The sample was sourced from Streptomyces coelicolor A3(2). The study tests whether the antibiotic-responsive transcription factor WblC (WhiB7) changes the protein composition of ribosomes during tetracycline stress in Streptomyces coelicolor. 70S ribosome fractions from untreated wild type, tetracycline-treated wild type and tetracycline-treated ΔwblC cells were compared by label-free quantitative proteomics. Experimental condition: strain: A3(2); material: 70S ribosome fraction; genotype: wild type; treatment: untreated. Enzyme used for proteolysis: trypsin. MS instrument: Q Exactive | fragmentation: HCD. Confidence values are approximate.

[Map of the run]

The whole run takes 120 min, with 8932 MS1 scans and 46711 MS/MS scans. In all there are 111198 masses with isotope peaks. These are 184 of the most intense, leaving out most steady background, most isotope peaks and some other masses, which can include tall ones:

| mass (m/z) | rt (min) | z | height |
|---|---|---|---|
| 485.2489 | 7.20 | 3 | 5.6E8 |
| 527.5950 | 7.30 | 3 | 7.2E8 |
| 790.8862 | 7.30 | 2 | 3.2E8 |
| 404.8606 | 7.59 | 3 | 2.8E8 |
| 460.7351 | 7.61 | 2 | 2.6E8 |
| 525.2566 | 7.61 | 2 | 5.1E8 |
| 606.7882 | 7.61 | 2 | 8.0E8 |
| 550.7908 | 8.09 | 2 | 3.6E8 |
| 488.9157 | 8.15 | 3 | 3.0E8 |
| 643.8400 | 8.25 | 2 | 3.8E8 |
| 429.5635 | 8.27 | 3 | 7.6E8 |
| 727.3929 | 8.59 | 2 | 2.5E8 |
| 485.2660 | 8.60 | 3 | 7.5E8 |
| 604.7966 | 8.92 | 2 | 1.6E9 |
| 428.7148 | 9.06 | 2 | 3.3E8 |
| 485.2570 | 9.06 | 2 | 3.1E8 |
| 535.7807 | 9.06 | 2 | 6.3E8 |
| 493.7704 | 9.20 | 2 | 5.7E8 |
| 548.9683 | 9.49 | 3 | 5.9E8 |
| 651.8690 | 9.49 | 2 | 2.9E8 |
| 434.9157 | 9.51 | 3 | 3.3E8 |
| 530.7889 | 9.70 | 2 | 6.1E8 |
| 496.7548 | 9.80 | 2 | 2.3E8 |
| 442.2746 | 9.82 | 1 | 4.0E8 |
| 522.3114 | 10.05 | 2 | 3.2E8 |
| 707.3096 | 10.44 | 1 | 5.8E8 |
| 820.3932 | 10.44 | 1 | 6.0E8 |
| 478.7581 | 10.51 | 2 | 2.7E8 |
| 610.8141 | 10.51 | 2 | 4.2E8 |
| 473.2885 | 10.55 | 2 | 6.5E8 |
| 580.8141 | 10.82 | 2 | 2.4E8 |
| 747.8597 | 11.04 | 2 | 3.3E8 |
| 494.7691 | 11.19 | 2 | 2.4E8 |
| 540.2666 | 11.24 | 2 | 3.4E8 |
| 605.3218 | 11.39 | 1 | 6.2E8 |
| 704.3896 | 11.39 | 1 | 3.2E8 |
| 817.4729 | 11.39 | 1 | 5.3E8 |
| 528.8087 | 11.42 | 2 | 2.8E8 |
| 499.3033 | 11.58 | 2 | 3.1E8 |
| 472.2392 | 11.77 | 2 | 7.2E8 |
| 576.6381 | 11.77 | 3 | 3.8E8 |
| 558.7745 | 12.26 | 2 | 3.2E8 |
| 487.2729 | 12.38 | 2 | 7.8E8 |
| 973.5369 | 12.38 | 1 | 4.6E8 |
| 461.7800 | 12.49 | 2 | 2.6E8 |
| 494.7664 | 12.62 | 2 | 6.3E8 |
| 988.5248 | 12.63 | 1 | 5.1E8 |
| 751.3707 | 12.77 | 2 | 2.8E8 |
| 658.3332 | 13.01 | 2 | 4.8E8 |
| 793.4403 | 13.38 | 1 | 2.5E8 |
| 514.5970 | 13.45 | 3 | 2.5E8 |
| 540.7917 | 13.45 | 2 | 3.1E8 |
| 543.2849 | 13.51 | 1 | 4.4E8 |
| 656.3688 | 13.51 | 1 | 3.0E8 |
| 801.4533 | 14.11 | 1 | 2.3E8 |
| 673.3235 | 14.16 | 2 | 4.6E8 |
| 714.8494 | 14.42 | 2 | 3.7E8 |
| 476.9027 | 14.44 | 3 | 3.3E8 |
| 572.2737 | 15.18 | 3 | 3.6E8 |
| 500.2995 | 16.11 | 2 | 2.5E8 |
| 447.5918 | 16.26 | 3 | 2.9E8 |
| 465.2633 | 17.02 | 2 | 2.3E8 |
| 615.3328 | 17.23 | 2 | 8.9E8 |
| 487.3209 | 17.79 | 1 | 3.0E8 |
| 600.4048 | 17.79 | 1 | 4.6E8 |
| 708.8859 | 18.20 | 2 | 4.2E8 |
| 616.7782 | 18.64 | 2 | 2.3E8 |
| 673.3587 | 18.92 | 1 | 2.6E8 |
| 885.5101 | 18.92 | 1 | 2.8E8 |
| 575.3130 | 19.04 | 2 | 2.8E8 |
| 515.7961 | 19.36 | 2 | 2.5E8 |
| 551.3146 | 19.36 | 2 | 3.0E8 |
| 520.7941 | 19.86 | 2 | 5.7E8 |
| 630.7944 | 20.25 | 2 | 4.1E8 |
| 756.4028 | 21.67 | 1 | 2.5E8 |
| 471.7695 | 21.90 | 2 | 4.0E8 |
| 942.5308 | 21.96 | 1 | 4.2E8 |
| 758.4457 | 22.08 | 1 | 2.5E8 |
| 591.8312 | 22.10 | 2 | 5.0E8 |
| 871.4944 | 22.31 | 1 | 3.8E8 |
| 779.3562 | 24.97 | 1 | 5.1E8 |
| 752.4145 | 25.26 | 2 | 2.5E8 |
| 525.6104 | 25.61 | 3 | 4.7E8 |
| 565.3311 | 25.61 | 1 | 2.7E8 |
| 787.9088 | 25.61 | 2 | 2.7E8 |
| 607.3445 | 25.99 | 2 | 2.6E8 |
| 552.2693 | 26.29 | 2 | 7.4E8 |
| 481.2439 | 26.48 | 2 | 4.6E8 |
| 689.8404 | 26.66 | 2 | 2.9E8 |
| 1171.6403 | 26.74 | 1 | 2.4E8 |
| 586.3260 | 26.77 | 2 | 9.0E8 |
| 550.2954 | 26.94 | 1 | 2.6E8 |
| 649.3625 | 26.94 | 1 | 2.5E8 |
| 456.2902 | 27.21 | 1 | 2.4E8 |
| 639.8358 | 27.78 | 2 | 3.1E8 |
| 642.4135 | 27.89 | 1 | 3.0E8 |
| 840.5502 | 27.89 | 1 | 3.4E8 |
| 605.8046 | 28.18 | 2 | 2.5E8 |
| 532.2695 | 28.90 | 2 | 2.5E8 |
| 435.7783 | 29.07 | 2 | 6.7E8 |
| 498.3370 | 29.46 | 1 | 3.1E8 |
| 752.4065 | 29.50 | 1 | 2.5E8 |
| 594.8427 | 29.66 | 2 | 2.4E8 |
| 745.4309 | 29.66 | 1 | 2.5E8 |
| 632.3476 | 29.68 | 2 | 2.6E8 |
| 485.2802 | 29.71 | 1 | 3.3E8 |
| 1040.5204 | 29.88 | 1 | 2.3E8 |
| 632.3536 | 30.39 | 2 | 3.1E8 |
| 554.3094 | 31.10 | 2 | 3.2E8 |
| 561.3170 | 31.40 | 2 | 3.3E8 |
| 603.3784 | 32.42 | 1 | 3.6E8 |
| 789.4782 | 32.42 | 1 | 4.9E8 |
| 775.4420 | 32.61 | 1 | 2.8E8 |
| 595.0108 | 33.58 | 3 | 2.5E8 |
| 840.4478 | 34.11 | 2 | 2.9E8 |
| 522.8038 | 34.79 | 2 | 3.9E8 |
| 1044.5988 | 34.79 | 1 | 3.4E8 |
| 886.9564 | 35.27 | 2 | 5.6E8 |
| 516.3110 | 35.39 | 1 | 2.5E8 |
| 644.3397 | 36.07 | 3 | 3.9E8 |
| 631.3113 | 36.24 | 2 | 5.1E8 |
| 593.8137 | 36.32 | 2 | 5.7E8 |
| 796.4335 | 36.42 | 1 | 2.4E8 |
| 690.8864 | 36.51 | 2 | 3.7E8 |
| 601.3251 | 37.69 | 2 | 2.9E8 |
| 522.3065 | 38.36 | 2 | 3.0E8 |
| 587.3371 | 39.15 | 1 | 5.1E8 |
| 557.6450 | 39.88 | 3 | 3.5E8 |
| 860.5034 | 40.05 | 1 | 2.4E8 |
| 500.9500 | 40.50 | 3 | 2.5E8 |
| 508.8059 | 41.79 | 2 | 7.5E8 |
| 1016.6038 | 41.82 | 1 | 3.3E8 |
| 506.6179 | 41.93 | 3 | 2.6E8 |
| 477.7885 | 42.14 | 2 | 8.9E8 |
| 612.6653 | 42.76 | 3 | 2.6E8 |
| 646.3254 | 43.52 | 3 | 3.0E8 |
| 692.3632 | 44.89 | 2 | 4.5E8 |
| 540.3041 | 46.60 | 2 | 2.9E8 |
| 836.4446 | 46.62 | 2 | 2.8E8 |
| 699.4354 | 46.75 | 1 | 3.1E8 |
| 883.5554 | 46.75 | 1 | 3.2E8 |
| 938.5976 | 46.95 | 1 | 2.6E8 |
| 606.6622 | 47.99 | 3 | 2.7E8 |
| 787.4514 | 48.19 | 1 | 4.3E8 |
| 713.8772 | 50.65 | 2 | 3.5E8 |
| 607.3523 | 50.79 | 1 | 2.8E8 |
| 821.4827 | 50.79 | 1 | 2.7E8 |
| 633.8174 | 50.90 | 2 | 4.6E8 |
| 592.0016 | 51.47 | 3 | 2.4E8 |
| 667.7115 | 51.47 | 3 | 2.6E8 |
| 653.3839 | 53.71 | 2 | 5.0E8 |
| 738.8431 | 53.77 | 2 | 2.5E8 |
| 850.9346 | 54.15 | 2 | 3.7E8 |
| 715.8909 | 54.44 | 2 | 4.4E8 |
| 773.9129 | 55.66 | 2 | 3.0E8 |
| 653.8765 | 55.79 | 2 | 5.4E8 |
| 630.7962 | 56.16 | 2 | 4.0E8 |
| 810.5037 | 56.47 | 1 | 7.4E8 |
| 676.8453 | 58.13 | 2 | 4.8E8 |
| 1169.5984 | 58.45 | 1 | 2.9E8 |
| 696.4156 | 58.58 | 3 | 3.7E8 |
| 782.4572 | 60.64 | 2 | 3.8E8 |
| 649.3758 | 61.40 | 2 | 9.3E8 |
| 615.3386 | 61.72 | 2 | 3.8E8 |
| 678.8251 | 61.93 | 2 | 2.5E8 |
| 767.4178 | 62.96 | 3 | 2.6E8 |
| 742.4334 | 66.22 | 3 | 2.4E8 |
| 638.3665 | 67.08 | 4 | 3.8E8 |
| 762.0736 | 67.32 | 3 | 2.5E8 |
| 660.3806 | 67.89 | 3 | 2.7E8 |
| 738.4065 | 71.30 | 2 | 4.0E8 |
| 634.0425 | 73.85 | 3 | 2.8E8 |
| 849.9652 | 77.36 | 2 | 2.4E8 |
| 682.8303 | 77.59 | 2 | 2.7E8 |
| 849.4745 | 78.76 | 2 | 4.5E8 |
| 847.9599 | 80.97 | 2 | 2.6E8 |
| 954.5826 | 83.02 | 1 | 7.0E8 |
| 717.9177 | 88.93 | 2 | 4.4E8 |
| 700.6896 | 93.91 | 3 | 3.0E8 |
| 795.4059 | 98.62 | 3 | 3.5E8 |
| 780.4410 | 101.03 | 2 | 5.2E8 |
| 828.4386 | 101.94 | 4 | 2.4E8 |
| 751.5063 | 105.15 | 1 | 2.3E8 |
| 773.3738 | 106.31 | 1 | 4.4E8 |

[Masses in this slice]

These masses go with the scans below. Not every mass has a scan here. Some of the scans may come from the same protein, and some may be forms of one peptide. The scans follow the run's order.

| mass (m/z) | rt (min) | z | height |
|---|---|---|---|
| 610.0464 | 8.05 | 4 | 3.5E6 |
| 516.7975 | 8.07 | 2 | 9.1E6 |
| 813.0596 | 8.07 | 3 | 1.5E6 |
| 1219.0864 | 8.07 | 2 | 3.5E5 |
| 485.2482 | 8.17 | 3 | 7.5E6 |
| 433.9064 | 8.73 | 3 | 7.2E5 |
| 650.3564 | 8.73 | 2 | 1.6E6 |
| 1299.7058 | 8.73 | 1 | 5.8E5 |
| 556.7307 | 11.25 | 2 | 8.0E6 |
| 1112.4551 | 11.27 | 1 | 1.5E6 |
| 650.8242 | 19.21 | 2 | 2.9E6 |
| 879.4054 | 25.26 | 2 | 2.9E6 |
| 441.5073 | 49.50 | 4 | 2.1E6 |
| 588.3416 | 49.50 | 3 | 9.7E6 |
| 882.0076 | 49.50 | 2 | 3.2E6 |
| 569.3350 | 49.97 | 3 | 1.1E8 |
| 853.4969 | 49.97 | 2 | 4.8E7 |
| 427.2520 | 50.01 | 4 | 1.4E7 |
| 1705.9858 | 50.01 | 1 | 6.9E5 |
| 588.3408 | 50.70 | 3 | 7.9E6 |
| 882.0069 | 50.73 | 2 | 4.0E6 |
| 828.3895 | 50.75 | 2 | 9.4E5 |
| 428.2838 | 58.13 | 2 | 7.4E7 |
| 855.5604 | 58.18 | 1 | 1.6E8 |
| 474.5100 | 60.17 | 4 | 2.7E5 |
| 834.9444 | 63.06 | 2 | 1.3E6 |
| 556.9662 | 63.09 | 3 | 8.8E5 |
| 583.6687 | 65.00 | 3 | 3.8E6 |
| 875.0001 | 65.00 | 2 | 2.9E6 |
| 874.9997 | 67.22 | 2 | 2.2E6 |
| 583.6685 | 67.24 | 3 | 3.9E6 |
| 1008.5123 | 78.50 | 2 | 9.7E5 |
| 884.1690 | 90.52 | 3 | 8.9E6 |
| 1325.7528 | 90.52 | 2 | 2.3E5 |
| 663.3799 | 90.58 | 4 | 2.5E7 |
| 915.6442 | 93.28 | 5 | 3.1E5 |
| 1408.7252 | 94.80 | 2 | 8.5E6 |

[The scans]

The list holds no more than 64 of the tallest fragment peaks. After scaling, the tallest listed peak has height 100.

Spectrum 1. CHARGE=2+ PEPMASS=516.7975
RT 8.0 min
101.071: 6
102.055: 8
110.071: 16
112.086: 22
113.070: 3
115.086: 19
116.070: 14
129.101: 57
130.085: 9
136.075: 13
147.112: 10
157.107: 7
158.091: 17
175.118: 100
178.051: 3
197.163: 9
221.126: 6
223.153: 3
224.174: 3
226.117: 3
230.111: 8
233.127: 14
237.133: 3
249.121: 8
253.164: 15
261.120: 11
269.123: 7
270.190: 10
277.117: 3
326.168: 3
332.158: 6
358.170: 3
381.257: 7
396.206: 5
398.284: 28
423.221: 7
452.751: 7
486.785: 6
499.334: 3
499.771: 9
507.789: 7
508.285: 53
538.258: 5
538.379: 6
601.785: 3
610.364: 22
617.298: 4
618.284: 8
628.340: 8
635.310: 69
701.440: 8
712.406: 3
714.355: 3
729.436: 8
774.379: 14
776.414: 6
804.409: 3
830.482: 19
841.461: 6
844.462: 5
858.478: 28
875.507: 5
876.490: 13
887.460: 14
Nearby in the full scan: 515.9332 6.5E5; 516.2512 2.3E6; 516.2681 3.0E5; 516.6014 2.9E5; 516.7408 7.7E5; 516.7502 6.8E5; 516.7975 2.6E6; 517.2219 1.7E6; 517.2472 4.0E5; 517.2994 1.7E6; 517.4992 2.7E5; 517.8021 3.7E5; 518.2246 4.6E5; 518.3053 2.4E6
Annotated peaks: y1 = 175.118 | y4 = 538.258 | y5 = 635.310 | y6++ = 396.206 | y7++ = 452.751 | b3 = 398.284 | b6 = 729.436 | b7 = 858.478 | y1-H2O = 157.107 | y1-NH3 = 158.091 | y3-NH3 = 358.170 | y4-NH3++ = 261.120 | y5-H2O = 617.298 | y5-NH3 = 618.284 | y6-NH3 = 774.379 | y7-NH3 = 887.460 | b2-H2O = 224.174 | b3-NH3 = 381.257 | b6-NH3 = 712.406 | a6 = 701.440 | a7 = 830.482 | precursor-H2O++ = 507.789 | precursor-NH3++ = 508.285 | int. LR = 270.190 | int. PYA = 332.158 | immonium E = 102.055 | immonium R-NH3 = 112.086 | immonium Y = 136.075
Call: KLRPYAER
Match probability: 0.99
From: Large ribosomal subunit protein bL17 (rplQ, O86775)

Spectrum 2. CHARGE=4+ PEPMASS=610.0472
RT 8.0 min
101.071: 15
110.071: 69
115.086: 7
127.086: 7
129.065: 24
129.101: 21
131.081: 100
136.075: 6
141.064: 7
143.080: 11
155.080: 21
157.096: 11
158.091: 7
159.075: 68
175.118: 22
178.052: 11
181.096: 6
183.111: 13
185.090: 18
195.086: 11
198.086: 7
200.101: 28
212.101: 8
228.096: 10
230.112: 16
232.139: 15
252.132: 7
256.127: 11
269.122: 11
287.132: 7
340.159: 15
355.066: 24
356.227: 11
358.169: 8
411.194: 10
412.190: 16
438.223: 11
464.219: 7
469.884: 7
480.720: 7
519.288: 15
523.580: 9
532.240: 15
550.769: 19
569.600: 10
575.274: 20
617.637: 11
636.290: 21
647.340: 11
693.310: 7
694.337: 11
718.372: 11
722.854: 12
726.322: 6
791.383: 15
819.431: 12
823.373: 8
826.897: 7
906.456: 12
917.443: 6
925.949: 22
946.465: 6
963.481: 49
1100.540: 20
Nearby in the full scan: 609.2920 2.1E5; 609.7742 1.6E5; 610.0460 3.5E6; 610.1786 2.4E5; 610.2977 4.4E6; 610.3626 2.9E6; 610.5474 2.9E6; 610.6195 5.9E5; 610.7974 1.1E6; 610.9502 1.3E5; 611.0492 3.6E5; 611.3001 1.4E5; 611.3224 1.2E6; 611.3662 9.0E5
Annotated peaks: y1 = 175.118 | y5 = 519.288 | y6 = 647.340 | y7 = 718.372 | y8 = 819.431 | y9 = 906.456 | y10 = 963.481 | y11 = 1100.540 | y11++ = 550.769 | y14++ = 694.337 | y15++ = 722.854 | y16++ = 791.383 | y17++ = 826.897 | y19++ = 925.949 | y19+++ = 617.637 | b2 = 159.075 | b3 = 230.112 | b4 = 287.132 | b5 = 358.169 | y1-NH3 = 158.091 | y19-NH3++ = 917.443 | b2-H2O = 141.064 | b3-H2O = 212.101 | b4-H2O = 269.122 | b5-H2O = 340.159 | b6-H2O = 411.194 | a2 = 131.081 | int. AA-CO = 115.086 | int. AG = 129.065 | int. AA = 143.080 | int. HG = 195.086 | int. AQ = 200.101 | int. GTP = 256.127 | int. PTAHG = 464.219 | immonium Q = 101.071 | immonium H = 110.071
Call: SAAGAAGTPTAHGSTVHGSTAQGSTVR
Match probability: 0.99
From: non-specific serine/threonine protein kinase (pkaH, Q9L0I2)

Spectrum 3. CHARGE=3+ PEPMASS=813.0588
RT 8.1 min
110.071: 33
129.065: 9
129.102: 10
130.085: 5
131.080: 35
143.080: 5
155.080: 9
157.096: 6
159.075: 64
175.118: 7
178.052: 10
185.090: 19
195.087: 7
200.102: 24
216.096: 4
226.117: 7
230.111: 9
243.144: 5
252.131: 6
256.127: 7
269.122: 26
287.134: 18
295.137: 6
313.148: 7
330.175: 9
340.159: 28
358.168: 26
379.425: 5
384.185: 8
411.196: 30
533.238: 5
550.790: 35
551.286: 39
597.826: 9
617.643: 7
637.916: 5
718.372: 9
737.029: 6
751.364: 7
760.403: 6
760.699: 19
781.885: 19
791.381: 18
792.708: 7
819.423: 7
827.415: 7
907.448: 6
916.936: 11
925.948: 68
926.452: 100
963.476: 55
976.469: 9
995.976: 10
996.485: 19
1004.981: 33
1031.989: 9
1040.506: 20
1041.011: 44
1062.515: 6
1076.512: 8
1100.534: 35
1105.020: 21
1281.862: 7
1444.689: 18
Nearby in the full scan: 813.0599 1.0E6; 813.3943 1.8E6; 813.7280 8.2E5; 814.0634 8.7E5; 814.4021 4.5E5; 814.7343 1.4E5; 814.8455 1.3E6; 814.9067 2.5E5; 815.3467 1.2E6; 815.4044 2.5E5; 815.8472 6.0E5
The same neutral mass as scan 2, at another charge and at about the same time. Shared peaks include scan 2's b5, y1, y7, y8, y10, y11, y16++ and y19++.
Annotated peaks: y1 = 175.118 | y7 = 718.372 | y8 = 819.423 | y10 = 963.476 | y11 = 1100.534 | y15 = 1444.689 | y16++ = 791.381 | y19++ = 925.948 | y20++ = 976.469 | y21++ = 1004.981 | y22++ = 1040.506 | b2 = 159.075 | b3 = 230.111 | b4 = 287.134 | b5 = 358.168 | b24++ = 1031.989 | y19-H2O++ = 916.936 | y21-H2O++ = 995.976 | y21-NH3++ = 996.485 | b4-H2O = 269.122 | b5-H2O = 340.159 | b6-H2O = 411.196 | a2 = 131.080 | a5 = 330.175 | int. AG = 129.065 | int. AA = 143.080 | int. HG = 195.087 | int. AQ = 200.102 | int. GTP = 256.127 | immonium H = 110.071 | y19++ iso1 = 926.452 | y22++ iso1 = 1041.011
Call: SAAGAAGTPTAHGSTVHGSTAQGSTVR
Match probability: 0.99
From: non-specific serine/threonine protein kinase (pkaH, Q9L0I2)

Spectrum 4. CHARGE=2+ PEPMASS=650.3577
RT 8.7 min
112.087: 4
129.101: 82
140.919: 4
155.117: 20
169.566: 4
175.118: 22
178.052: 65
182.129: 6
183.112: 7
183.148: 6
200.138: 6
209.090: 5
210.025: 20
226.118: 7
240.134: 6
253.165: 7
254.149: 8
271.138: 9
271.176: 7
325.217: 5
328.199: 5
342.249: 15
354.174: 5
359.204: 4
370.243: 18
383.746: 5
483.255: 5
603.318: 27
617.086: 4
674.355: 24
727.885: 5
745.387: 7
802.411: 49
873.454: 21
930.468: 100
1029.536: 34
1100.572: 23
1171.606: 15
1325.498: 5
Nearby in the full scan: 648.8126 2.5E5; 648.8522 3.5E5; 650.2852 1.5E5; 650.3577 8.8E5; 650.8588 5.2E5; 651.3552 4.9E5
Annotated peaks: y1 = 175.118 | y7 = 603.318 | y8 = 674.355 | y9 = 745.387 | y10 = 802.411 | y11 = 873.454 | y12 = 930.468 | y13 = 1029.536 | y14 = 1100.572 | y15 = 1171.606 | b2 = 200.138 | b3 = 271.176 | b4 = 370.243 | b2-H2O = 182.129 | b2-NH3 = 183.112 | b3-H2O = 253.165 | b3-NH3 = 254.149 | a4 = 342.249 | int. AGAA = 271.138 | immonium R-NH3 = 112.087
Call: KAAVGAGAAGAAAASR
Match probability: 0.99
From: non-specific serine/threonine protein kinase (pkaH, Q9L0I2)

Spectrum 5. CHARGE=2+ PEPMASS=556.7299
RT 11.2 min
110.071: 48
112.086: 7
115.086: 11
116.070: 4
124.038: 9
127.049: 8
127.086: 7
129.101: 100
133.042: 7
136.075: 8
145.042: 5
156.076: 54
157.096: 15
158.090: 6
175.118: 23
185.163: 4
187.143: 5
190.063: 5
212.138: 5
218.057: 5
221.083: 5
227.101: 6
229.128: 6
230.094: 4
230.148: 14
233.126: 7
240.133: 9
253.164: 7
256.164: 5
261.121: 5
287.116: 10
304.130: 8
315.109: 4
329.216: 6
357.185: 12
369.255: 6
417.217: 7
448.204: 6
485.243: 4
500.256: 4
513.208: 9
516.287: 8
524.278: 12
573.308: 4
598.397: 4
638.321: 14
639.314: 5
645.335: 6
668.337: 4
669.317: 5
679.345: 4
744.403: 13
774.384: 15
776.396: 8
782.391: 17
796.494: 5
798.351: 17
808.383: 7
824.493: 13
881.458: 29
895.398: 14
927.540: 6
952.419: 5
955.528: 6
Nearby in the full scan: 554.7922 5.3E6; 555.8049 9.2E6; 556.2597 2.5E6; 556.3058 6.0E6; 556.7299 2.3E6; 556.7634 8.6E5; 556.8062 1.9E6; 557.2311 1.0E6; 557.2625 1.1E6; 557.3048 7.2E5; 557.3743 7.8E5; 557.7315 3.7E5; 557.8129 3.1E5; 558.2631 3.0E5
Annotated peaks: y1 = 175.118 | y4 = 524.278 | y5 = 638.321 | y6 = 798.351 | y7 = 895.398 | y7++ = 448.204 | y8 = 952.419 | b2 = 218.057 | b3 = 315.109 | y1-NH3 = 158.090 | a1 = 133.042 | a2 = 190.063 | a3 = 287.116 | immonium R-NH3 = 112.086 | immonium Y = 136.075
Call: C(cam)GPC(cam)NSYVR
Match probability: 0.99

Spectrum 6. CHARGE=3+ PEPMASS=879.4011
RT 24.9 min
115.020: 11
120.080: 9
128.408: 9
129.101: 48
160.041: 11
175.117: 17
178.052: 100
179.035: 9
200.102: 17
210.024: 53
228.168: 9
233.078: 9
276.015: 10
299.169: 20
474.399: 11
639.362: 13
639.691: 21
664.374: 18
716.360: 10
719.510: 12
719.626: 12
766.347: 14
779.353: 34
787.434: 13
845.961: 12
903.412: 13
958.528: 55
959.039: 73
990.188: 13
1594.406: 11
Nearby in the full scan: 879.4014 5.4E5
Annotated peaks: none made
Call: no reliable match

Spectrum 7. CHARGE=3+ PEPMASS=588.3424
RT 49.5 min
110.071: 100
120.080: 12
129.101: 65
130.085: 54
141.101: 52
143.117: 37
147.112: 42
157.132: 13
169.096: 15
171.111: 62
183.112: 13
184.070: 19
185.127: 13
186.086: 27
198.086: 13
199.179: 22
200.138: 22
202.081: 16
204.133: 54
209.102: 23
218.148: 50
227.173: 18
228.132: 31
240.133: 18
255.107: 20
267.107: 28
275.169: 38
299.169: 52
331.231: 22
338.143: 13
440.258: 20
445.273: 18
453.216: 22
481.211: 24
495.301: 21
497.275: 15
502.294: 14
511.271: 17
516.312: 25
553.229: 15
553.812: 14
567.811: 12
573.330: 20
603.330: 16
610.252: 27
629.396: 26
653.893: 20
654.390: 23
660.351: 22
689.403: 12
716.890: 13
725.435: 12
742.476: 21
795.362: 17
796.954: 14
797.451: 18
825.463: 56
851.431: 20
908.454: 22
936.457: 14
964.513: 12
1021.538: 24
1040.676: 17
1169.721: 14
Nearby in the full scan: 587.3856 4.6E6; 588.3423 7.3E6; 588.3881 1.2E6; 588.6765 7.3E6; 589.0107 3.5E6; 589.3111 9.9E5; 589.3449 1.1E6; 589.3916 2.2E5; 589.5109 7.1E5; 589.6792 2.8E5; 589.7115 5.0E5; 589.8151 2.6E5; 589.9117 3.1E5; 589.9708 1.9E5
Annotated peaks: y1 = 147.112 | y2 = 218.148 | y3 = 331.231 | y4 = 445.273 | y5 = 516.312 | y6 = 629.396 | y7 = 742.476 | y9 = 1040.676 | y10 = 1169.721 | y11++ = 653.893 | y12++ = 689.403 | y15++ = 796.954 | y16++ = 825.463 | b2 = 171.111 | b3 = 228.132 | b9 = 908.454 | b10 = 1021.538 | b10++ = 511.271 | b11++ = 567.811 | b14++ = 716.890 | y1-H2O = 129.101 | y1-NH3 = 130.085 | a2 = 143.117 | a3 = 200.138 | int. LA-CO = 157.132 | int. GGS-H2O = 184.070 | int. LA = 185.127 | int. AN = 186.086 | int. LL-CO = 199.179 | int. GGS = 202.081 | int. AH = 209.102 | int. LL = 227.173 | int. HE = 267.107 | int. LAN = 299.169 | int. AHE = 338.143 | immonium H = 110.071 | y11++ iso1 = 654.390 | y15++ iso1 = 797.451
Call: LGGSAAHEK(cam)LLLANLAK
Match probability: 0.70
From: Large ribosomal subunit protein bL17 (rplQ, O86775), if the peptide is right

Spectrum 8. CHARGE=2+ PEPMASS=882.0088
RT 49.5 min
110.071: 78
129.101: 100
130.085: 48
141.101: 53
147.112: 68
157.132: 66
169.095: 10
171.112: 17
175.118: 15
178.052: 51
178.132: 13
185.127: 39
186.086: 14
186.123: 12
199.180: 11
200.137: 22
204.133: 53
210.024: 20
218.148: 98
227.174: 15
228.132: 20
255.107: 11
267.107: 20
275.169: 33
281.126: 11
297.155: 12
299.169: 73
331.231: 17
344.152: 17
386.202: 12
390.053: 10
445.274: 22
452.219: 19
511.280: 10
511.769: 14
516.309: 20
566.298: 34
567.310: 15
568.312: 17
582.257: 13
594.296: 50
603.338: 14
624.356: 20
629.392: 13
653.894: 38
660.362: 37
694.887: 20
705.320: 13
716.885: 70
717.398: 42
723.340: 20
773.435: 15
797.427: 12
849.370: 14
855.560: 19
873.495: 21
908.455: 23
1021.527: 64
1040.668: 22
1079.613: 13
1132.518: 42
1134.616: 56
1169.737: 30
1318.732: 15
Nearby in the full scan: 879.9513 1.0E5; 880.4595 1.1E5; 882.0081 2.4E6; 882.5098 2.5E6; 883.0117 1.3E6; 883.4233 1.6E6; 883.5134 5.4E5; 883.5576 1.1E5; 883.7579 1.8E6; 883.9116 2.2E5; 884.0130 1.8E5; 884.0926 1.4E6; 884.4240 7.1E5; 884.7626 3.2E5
Annotated peaks: y1 = 147.112 | y2 = 218.148 | y3 = 331.231 | y4 = 445.274 | y5 = 516.309 | y6 = 629.392 | y8 = 855.560 | y9 = 1040.668 | y11++ = 653.894 | b2 = 171.112 | b3 = 228.132 | b5 = 386.202 | b7 = 594.296 | b8 = 723.340 | b9 = 908.455 | b10 = 1021.527 | b10++ = 511.280 | b11 = 1134.616 | b12++ = 624.356 | b13 = 1318.732 | b14++ = 716.885 | b15++ = 773.435 | y1-H2O = 129.101 | y1-NH3 = 130.085 | b4-H2O = 297.155 | b8-H2O = 705.320 | a3 = 200.137 | a7 = 566.298 | precursor-NH3++ = 873.495 | int. LA-CO = 157.132 | int. LA = 185.127 | int. AN = 186.086 | int. LL-CO = 199.180 | int. LL = 227.174 | int. HE = 267.107 | int. LAN = 299.169 | int. HEK(cam) = 452.219 | immonium H = 110.071
Call: LGGSAAHEK(cam)LLLANLAK
Match probability: 0.90
From: Large ribosomal subunit protein bL17 (rplQ, O86775)

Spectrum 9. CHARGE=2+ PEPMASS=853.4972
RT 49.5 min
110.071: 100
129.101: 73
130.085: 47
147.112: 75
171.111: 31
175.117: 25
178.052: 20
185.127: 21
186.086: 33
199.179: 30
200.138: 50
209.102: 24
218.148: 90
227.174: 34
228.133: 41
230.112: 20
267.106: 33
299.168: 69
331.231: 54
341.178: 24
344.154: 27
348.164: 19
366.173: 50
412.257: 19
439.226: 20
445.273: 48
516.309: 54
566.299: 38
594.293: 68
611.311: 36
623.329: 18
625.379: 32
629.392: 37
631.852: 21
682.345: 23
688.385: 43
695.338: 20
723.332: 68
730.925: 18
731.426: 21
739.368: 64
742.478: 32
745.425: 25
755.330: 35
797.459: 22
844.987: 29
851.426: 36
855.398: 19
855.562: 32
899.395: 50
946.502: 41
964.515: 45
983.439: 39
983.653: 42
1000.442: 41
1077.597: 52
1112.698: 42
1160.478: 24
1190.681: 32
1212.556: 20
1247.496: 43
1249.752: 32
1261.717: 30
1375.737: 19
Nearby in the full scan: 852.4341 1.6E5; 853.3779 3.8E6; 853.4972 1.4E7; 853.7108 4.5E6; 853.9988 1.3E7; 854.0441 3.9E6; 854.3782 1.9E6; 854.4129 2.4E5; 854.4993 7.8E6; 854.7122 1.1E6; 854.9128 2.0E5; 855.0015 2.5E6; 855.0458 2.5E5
Against scan 8, this peptide measures about 57.02 Da lighter. Recurring here: scan 8's b8, y1, y2, y3, y4, y5, y6 and y8. Shifted by that mass, divided by the ion's charge: that scan's b9 to 851.426, b10 to 964.515, b11 to 1077.597, b13 to 1261.717, b14++ to 688.385.
Annotated peaks: y1 = 147.112 | y2 = 218.148 | y3 = 331.231 | y4 = 445.273 | y5 = 516.309 | y6 = 629.392 | y7 = 742.478 | y8 = 855.562 | y9 = 983.653 | y10 = 1112.698 | y11 = 1249.752 | y11++ = 625.379 | b2 = 171.111 | b3 = 228.133 | b7 = 594.293 | b8 = 723.332 | b9 = 851.426 | b10 = 964.515 | b11 = 1077.597 | b12 = 1190.681 | b13 = 1261.717 | b14++ = 688.385 | y1-H2O = 129.101 | y1-NH3 = 130.085 | y14-H2O++ = 730.925 | y14-NH3++ = 731.426 | b6-H2O = 439.226 | b10-H2O = 946.502 | a3 = 200.138 | a7 = 566.299 | a8 = 695.338 | precursor-NH3++ = 844.987 | int. LA = 185.127 | int. AN = 186.086 | int. LL-CO = 199.179 | int. AH = 209.102 | int. LL = 227.174 | int. SAA = 230.112 | int. HE = 267.106 | int. LAN = 299.168 | immonium H = 110.071
Call: LGGSAAHEKLLLANLAK
Match probability: 0.98
From: Large ribosomal subunit protein bL17 (rplQ, O86775)
Probable second peptide in the scan: DIHPEYVETQVSC(cam)TC(cam)GASFTTR/3 at m/z 853.38, with y1 = 175.117 | b3 = 366.173 | y5 = 611.311 | y6 = 682.345 | y7 = 739.368 | b6 = 755.330 | y8 = 899.395 | b8 = 983.439 | y9 = 1000.442 | y10 = 1160.478

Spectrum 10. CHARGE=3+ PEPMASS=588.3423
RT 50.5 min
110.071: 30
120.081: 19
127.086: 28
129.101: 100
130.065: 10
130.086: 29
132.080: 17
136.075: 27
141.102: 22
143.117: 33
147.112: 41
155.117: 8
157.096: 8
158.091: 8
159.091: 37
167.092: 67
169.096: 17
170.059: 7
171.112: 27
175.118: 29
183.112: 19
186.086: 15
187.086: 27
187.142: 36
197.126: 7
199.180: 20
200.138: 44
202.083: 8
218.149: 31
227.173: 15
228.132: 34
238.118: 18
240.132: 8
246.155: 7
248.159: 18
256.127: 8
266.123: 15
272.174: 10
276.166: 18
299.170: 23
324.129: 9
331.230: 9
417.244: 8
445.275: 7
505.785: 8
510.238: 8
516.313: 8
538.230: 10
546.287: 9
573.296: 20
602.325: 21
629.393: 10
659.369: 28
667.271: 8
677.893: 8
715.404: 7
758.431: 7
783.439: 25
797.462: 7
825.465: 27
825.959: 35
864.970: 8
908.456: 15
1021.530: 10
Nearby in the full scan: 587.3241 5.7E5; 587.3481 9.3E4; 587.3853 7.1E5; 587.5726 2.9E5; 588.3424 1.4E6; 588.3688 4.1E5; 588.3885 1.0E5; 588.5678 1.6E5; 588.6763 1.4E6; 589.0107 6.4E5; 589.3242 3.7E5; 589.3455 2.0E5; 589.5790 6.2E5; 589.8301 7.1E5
Annotated peaks: y1 = 147.112 | y2 = 218.149 | y3 = 331.230 | y4 = 445.275 | y5 = 516.313 | y6 = 629.393 | y16++ = 825.465 | b2 = 171.112 | b3 = 228.132 | b9 = 908.456 | b10 = 1021.530 | y1-H2O = 129.101 | y1-NH3 = 130.086 | a2 = 143.117 | a3 = 200.138 | int. GGS = 202.083 | int. LAN = 299.170 | immonium H = 110.071 | y16++ iso1 = 825.959
Call: LGGSAAH(cam)EKLLLANLAK
Match probability: 0.35
Not ruled out: LGGSAAHEK(cam)LLLANLAK (0.30); LGGSAAHE(cam)KLLLANLAK (0.05)
Positional isomers that this scan does not fully resolve.
From: Large ribosomal subunit protein bL17 (rplQ, O86775), if the peptide is right

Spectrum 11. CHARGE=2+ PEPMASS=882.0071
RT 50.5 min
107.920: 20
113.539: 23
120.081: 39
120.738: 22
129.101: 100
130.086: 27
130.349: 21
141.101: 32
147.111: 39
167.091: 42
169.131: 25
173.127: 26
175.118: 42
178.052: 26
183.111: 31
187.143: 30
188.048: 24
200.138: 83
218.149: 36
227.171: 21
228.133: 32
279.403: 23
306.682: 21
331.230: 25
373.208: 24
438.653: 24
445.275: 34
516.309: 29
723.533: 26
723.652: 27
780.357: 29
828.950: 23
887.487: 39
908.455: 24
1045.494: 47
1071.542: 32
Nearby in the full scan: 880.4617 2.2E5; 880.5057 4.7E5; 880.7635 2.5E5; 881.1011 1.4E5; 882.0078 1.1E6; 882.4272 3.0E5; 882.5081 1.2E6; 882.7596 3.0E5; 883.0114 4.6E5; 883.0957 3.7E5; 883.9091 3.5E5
Annotated peaks: y1 = 147.111 | y2 = 218.149 | y3 = 331.230 | y4 = 445.275 | y5 = 516.309 | b3 = 228.133 | b8 = 780.357 | b9 = 908.455 | y1-H2O = 129.101 | y1-NH3 = 130.086 | a3 = 200.138
Call: LGGSAAH(cam)EKLLLANLAK
Match probability: 0.30
Not ruled out: (cam)-LGGSAAHEKLLLANLAK (0.30)
Positional isomers that this scan does not fully resolve.
From: Large ribosomal subunit protein bL17 (rplQ, O86775), if the peptide is right

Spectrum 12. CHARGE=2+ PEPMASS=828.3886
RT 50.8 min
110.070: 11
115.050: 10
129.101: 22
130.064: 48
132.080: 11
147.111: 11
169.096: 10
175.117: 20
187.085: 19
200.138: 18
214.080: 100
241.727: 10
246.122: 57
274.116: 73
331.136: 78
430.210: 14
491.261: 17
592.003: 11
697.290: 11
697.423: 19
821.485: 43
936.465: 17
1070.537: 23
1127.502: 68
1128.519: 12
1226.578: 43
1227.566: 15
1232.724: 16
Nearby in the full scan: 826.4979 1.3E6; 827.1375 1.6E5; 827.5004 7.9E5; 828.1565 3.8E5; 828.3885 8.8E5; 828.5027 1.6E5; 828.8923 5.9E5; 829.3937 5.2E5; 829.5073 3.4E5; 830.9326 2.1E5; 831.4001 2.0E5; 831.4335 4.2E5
Annotated peaks: y1 = 147.111 | y4 = 491.261 | y11 = 1127.502 | y12 = 1226.578 | b2 = 274.116 | b3 = 331.136 | b4 = 430.210 | y1-H2O = 129.101 | a2 = 246.122 | int. GG = 115.050
Call: SWGVVGNSTGGYC(cam)ALK
Match probability: 0.90
From: Membrane protein (SCO3396, Q9X8H6)

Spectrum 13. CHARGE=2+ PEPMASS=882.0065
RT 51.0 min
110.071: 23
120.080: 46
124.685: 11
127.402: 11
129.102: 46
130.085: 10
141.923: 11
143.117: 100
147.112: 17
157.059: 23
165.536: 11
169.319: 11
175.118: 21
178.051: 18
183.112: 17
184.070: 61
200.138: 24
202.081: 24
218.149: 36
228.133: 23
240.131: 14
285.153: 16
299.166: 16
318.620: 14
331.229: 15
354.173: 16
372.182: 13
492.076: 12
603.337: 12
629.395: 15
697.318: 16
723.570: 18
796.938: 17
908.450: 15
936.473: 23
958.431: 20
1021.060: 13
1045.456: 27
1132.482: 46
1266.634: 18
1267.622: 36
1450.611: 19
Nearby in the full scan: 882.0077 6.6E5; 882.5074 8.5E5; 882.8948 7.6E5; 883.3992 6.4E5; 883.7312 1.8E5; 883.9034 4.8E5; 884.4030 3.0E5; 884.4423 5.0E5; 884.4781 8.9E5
Same precursor as scan 8, but 2 min later. A modification may sit on another residue here, which would move the fragments between the two sites. Shared peaks include scan 8's b9, y1, y2, y3 and y6.
Annotated peaks: y1 = 147.112 | y2 = 218.149 | y3 = 331.229 | y6 = 629.395 | b2 = 228.133 | b3 = 285.153 | b4 = 372.182 | b9 = 908.450 | y1-H2O = 129.102 | y1-NH3 = 130.085 | b4-H2O = 354.173 | a1 = 143.117 | a2 = 200.138 | int. GGS-H2O = 184.070 | int. GGS = 202.081 | int. LAN = 299.166 | immonium H = 110.071
Call: (cam)-LGGSAAHEKLLLANLAK
Match probability: 0.70
From: Large ribosomal subunit protein bL17 (rplQ, O86775), if the peptide is right

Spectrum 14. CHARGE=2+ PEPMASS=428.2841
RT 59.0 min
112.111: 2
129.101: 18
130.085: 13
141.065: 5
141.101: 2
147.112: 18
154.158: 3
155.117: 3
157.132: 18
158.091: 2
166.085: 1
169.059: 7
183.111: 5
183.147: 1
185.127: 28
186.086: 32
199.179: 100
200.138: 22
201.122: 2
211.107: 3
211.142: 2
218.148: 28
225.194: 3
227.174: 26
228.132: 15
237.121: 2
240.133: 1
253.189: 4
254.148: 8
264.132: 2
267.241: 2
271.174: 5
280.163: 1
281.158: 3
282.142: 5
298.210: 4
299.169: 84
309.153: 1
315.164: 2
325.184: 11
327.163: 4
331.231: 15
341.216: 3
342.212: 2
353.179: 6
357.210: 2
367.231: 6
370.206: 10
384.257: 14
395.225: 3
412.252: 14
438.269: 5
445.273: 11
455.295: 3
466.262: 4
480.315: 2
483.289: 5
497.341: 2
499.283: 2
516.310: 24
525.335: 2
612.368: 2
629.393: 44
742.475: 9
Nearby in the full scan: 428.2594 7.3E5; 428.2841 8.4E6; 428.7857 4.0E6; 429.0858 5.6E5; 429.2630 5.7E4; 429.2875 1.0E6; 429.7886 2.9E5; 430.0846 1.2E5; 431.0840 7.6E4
Against scan 9, the neutral mass is about 850.43 Da lighter. Shared peaks include scan 9's y1, y2, y3, y4, y5, y6 and y7. Moved by the same mass: scan 9's b11 to 227.174 (b2 here).
Annotated peaks: y1 = 147.112 | y2 = 218.148 | y3 = 331.231 | y4 = 445.273 | y5 = 516.310 | y6 = 629.393 | y7 = 742.475 | b2 = 227.174 | b5 = 525.335 | y1-H2O = 129.101 | y1-NH3 = 130.085 | y2-H2O = 200.138 | y2-NH3 = 201.122 | y5-NH3 = 499.283 | y6-NH3 = 612.368 | a2 = 199.179 | a5 = 497.341 | int. LA-CO = 157.132 | int. AN-CO = 158.091 | int. LA = 185.127 | int. AN = 186.086 | int. NL = 228.132 | int. LLA = 298.210 | int. LAN = 299.169 | int. ANLA = 370.206 | int. LLAN = 412.252
Call: LLLANLAK
Match probability: 0.99
From: Large ribosomal subunit protein bL17 (rplQ, O86775)

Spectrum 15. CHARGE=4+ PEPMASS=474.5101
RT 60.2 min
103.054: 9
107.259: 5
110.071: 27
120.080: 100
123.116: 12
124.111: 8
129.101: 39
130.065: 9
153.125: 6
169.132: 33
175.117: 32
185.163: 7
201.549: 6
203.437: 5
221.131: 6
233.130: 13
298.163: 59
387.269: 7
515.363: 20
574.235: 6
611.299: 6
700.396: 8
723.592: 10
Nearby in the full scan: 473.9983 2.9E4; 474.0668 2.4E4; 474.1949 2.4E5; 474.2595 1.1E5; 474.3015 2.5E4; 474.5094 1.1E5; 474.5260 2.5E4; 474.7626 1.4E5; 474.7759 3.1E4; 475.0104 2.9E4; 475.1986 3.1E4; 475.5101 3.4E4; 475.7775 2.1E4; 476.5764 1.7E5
Annotated peaks: none made
Call: no reliable match

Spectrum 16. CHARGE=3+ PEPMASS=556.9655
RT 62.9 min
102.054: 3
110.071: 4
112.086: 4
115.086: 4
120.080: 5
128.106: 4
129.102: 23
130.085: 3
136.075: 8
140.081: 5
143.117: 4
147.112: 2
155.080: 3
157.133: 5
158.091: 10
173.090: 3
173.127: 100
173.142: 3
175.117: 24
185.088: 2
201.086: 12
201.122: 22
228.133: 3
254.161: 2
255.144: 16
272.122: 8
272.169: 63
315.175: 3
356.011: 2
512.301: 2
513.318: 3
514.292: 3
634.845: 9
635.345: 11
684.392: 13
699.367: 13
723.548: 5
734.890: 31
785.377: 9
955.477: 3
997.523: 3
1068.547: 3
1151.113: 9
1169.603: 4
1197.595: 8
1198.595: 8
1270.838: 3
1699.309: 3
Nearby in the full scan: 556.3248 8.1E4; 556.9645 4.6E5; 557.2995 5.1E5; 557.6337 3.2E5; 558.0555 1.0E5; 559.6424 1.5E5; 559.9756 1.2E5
Annotated peaks: y1 = 175.117 | y2 = 272.169 | y4 = 514.292 | y6 = 684.392 | y13++ = 734.890 | b2 = 201.122 | b12++ = 634.845 | b13++ = 699.367 | y1-NH3 = 158.091 | y2-H2O = 254.161 | y2-NH3 = 255.144 | a2 = 173.127 | int. AE-CO = 173.090 | int. AE = 201.086 | int. AEA = 272.122 | immonium E = 102.054 | immonium R-NH3 = 112.086 | b12++ iso1 = 635.345
Call: SLAEAIREDGLLEPR
Match probability: 0.90
From: non-specific serine/threonine protein kinase (pkaH, Q9L0I2)

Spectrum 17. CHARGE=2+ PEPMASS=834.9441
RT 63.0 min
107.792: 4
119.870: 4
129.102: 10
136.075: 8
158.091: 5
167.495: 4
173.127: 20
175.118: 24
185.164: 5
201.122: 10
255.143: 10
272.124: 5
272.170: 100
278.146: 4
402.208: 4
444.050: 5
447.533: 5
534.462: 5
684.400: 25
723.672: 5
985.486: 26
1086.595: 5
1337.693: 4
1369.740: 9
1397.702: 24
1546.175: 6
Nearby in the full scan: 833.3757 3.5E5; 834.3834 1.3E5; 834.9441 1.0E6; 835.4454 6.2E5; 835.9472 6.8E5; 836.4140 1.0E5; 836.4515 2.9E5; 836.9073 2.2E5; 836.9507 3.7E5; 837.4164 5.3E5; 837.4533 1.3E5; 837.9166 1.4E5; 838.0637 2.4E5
The same neutral mass as scan 16, in a different charge state and at about the same time. Shared peaks include scan 16's b2, y1, y2 and y6.
Annotated peaks: y1 = 175.118 | y2 = 272.170 | y6 = 684.400 | b2 = 201.122 | b9 = 985.486 | y1-NH3 = 158.091 | y2-NH3 = 255.143 | a2 = 173.127 | int. AEA = 272.124
Call: SLAEAIREDGLLEPR
Match probability: 0.90
From: non-specific serine/threonine protein kinase (pkaH, Q9L0I2)

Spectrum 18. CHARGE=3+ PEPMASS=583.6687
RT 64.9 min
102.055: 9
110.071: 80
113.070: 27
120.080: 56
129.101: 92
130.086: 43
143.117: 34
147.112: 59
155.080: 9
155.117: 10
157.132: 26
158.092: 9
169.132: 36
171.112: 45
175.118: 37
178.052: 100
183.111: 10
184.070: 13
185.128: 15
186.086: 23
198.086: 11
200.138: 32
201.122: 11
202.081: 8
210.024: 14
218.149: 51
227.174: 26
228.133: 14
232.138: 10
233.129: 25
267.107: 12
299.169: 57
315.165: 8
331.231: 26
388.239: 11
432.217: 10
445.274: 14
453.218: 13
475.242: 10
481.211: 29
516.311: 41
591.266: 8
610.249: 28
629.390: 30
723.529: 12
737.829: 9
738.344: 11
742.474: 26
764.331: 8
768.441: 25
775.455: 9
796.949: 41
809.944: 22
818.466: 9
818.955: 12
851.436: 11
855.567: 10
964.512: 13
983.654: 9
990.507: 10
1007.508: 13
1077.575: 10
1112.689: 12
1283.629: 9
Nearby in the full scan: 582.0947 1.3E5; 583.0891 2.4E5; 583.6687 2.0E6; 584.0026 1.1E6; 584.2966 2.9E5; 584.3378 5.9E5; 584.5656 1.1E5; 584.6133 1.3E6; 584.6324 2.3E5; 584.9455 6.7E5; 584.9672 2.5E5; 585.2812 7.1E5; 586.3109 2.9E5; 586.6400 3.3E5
Annotated peaks: none made
Call: no confident match

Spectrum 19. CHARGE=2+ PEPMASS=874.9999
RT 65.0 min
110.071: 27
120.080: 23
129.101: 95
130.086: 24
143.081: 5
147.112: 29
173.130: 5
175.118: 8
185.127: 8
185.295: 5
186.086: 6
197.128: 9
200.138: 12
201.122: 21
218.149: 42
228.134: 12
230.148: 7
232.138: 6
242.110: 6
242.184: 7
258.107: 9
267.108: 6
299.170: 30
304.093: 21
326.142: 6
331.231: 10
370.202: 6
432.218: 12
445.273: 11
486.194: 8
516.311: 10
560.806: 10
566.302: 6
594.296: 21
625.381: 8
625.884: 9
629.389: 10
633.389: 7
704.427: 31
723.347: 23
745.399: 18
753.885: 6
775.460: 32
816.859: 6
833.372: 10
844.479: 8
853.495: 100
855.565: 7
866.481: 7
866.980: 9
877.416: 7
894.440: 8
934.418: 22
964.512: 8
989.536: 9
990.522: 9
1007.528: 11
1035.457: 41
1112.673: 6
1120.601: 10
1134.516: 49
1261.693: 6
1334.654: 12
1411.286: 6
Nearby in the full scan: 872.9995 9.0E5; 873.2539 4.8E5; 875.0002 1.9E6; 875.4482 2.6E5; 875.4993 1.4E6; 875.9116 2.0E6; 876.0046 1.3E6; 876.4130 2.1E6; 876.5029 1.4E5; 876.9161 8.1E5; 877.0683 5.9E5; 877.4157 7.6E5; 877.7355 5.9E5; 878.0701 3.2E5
Against scan 8, this peptide measures about 14.02 Da lighter. The peaks in common include scan 8's b8, y1, y2, y3, y4, y5, y6 and y8. Moved by the same mass: scan 8's b9 to 894.440, b10 to 1007.528, b11 to 1120.601.
Annotated peaks: y1 = 147.112 | y2 = 218.149 | y3 = 331.231 | y4 = 445.273 | y5 = 516.311 | y6 = 629.389 | y8 = 855.565 | b3 = 228.134 | b7 = 594.296 | b8 = 723.347 | b9 = 894.440 | b10 = 1007.528 | b11 = 1120.601 | b11++ = 560.806 | y1-H2O = 129.101 | y1-NH3 = 130.086 | y2-NH3 = 201.122 | b9-NH3 = 877.416 | a3 = 200.138 | a7 = 566.302 | precursor-NH3++ = 866.481 | int. LAN = 299.170 | immonium H = 110.071 | precursor-NH3++ iso1 = 866.980
Call: LGGSAAHEK(carb)LLLANLAK
Match probability: 0.80
Not ruled out: (carb)-LGGSAAHEKLLLANLAK (0.05)
Positional isomers that this scan does not fully resolve.
From: Large ribosomal subunit protein bL17 (rplQ, O86775)

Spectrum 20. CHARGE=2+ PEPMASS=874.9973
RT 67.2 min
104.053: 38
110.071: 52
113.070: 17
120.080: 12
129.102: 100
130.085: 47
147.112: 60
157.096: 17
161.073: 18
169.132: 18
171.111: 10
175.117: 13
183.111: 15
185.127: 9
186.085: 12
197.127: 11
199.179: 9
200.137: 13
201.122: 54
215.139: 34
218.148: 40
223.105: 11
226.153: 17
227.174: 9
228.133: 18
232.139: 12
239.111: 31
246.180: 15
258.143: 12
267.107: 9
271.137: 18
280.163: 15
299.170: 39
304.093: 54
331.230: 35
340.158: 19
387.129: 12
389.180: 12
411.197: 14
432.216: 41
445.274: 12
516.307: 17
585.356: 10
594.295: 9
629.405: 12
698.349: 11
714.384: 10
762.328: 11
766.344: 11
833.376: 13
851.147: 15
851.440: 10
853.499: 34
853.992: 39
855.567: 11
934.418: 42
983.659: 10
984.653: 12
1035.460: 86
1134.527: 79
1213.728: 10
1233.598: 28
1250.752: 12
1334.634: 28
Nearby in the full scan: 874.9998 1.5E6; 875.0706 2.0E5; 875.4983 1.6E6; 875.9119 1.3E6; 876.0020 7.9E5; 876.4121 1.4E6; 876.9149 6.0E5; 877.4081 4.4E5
Compared with scan 8, this peptide measures about 14.02 Da lighter. Recurring here: scan 8's y1, y2, y3, y4, y5, y6 and y8.
Annotated peaks: y1 = 147.112 | y2 = 218.148 | y3 = 331.230 | y4 = 445.274 | y5 = 516.307 | y6 = 629.405 | y8 = 855.567 | y9 = 983.659 | b1 = 157.096 | b3 = 271.137 | b8 = 766.344 | y1-NH3 = 130.085 | y2-H2O = 200.137 | y2-NH3 = 201.122 | b4-H2O = 340.158 | b5-H2O = 411.197 | a1 = 129.102 | int. LAN = 299.170 | immonium H = 110.071 | y9 iso1 = 984.653
Call: (carb)-LGGSAAHEKLLLANLAK
Match probability: 0.90
From: Large ribosomal subunit protein bL17 (rplQ, O86775)

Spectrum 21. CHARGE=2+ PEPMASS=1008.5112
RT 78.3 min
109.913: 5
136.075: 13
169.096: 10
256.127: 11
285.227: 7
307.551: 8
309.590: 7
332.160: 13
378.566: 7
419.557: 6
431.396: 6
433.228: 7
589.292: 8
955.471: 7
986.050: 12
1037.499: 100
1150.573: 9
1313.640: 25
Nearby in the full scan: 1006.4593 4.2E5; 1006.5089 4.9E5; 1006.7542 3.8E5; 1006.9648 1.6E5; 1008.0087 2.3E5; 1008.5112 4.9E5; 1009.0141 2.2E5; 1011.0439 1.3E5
Annotated peaks: y8 = 1037.499 | y9 = 1150.573 | y10 = 1313.640 | int. PA = 169.096 | int. ASP = 256.127 | int. PAY = 332.160 | immonium Y = 136.075
Call: IASPAYVYLPPEYFQTR picked at isotope +1
Match probability: 0.60
From: Membrane protein (SCO3396, Q9X8H6), if the peptide is right

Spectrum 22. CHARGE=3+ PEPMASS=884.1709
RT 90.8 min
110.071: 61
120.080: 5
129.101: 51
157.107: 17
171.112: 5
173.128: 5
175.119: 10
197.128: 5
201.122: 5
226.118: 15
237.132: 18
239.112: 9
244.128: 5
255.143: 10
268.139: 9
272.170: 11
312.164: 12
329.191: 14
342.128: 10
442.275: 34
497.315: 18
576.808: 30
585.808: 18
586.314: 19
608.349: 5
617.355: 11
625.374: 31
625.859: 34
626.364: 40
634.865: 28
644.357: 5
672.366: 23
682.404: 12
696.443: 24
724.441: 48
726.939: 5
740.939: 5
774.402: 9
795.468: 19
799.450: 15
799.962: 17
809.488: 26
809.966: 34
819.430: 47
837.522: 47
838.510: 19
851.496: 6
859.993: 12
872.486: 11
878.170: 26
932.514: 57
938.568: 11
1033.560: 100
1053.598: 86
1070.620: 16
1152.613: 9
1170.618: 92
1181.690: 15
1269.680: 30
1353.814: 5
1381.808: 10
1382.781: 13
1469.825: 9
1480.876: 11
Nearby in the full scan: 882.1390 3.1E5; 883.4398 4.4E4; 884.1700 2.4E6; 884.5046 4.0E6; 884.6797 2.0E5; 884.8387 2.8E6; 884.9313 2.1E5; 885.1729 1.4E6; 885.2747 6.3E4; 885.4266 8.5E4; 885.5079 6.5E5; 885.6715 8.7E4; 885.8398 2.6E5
Annotated peaks: y1 = 175.119 | y2 = 272.170 | y3 = 329.191 | y4 = 442.275 | y6 = 672.366 | y7 = 819.430 | y8 = 932.514 | y9 = 1033.560 | y10 = 1170.618 | y10++ = 585.808 | y11 = 1269.680 | y12 = 1382.781 | y14++ = 799.450 | b4 = 497.315 | b5 = 625.374 | b6 = 724.441 | b7 = 837.522 | b8 = 938.568 | b9 = 1053.598 | b10 = 1181.690 | b11++ = 634.865 | b12 = 1381.808 | b13 = 1480.876 | b13++ = 740.939 | b15++ = 859.993 | y1-H2O = 157.107 | y2-NH3 = 255.143 | y3-NH3 = 312.164 | y10-H2O = 1152.613 | y10-H2O++ = 576.808 | b2-NH3 = 268.139 | b5-NH3 = 608.349 | b11-H2O++ = 625.859 | b12-H2O++ = 682.404 | a6 = 696.443 | a12 = 1353.814 | precursor-H2O+++ = 878.170 | int. IG = 171.112 | int. SI-CO = 173.128 | int. SI = 201.122 | int. VH = 237.132 | int. HT = 239.112 | int. DK = 244.128 | immonium H = 110.071 | immonium F = 120.080 | y10++ iso1 = 586.314 | b11-H2O++ iso1 = 626.364
Call: RQVLQVITDKSIVHTLFTEIGPR
Match probability: 0.99
From: Large ribosomal subunit protein bL17 (rplQ, O86775)

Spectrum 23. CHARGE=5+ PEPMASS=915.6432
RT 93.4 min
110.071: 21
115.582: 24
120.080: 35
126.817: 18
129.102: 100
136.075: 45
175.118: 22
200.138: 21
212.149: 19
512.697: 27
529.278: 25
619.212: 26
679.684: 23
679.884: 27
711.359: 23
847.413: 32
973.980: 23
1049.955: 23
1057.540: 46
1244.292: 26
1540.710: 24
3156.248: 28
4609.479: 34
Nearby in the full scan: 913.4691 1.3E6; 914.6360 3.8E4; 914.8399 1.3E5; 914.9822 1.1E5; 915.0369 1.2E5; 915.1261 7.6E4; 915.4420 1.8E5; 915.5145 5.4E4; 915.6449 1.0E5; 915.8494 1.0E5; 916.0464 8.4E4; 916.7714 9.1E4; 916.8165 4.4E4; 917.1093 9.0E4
Annotated peaks: none made
Call: unidentified

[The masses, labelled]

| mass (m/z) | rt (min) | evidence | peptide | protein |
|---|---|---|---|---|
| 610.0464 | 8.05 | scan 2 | SAAGAAGTPTAHGSTVHGSTAQGSTVR | pkaH |
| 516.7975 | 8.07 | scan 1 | KLRPYAER | rplQ |
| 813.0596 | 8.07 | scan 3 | SAAGAAGTPTAHGSTVHGSTAQGSTVR | pkaH |
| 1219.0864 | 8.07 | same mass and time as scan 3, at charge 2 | SAAGAAGTPTAHGSTVHGSTAQGSTVR | pkaH |
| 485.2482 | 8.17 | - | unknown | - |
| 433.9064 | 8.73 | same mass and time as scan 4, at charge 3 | KAAVGAGAAGAAAASR | pkaH |
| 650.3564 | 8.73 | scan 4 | KAAVGAGAAGAAAASR | pkaH |
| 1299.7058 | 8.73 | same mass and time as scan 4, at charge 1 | KAAVGAGAAGAAAASR | pkaH |
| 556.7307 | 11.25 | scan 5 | C(cam)GPC(cam)NSYVR | - |
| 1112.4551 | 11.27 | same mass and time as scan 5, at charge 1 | C(cam)GPC(cam)NSYVR | - |
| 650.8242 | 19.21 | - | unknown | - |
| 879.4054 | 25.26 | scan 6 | unknown | - |
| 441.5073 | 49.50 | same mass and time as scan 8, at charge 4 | LGGSAAHEK(cam)LLLANLAK | rplQ |
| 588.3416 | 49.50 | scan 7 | LGGSAAHEK(cam)LLLANLAK (uncertain) | rplQ, if the peptide is right |
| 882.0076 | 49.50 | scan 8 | LGGSAAHEK(cam)LLLANLAK | rplQ |
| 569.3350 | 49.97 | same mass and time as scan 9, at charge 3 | LGGSAAHEKLLLANLAK | rplQ |
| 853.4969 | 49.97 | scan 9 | LGGSAAHEKLLLANLAK | rplQ |
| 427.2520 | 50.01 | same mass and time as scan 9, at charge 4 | LGGSAAHEKLLLANLAK | rplQ |
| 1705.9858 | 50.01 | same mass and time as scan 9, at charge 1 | LGGSAAHEKLLLANLAK | rplQ |
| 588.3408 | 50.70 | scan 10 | LGGSAAH(cam)EKLLLANLAK (only a guess) | rplQ, if the peptide is right |
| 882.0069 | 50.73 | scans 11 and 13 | (cam)-LGGSAAHEKLLLANLAK (uncertain) | rplQ, if the peptide is right |
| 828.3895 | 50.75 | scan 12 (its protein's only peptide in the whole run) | SWGVVGNSTGGYC(cam)ALK | Membrane protein (Q9X8H6) (rests on one peptide) |
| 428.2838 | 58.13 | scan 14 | LLLANLAK | rplQ |
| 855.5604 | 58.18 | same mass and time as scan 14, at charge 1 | LLLANLAK | rplQ |
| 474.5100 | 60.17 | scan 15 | unknown | - |
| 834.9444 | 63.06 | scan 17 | SLAEAIREDGLLEPR | pkaH |
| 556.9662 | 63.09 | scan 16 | SLAEAIREDGLLEPR | pkaH |
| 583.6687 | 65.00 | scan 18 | unknown | - |
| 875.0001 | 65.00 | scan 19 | LGGSAAHEK(carb)LLLANLAK (site uncertain) | rplQ |
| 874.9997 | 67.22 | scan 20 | (carb)-LGGSAAHEKLLLANLAK | rplQ |
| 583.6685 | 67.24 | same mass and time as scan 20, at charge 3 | (carb)-LGGSAAHEKLLLANLAK | rplQ |
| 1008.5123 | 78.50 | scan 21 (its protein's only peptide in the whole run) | IASPAYVYLPPEYFQTR picked at isotope +1 (uncertain) | Membrane protein (Q9X8H6), if the peptide is right (rests on one peptide) |
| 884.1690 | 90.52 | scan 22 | RQVLQVITDKSIVHTLFTEIGPR | rplQ |
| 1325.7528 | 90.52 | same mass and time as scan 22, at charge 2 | RQVLQVITDKSIVHTLFTEIGPR | rplQ |
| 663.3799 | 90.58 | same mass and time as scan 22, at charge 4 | RQVLQVITDKSIVHTLFTEIGPR | rplQ |
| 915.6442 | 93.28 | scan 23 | unknown | - |
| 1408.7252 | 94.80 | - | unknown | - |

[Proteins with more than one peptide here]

- Scans 1, 8, 9, 14, 19, 20 and 22: 4 peptides of Large ribosomal subunit protein bL17 (rplQ, O86775). These scans cover residues 10-26, 43-50 and 64-86 of its 168 residues. Scans 7, 10, 11 and 13 may belong here too.
- Scans 2, 3, 4, 16 and 17: 3 peptides of non-specific serine/threonine protein kinase (pkaH, Q9L0I2). These scans cover residues 111-125, 339-354 and 363-389 of its 717 residues.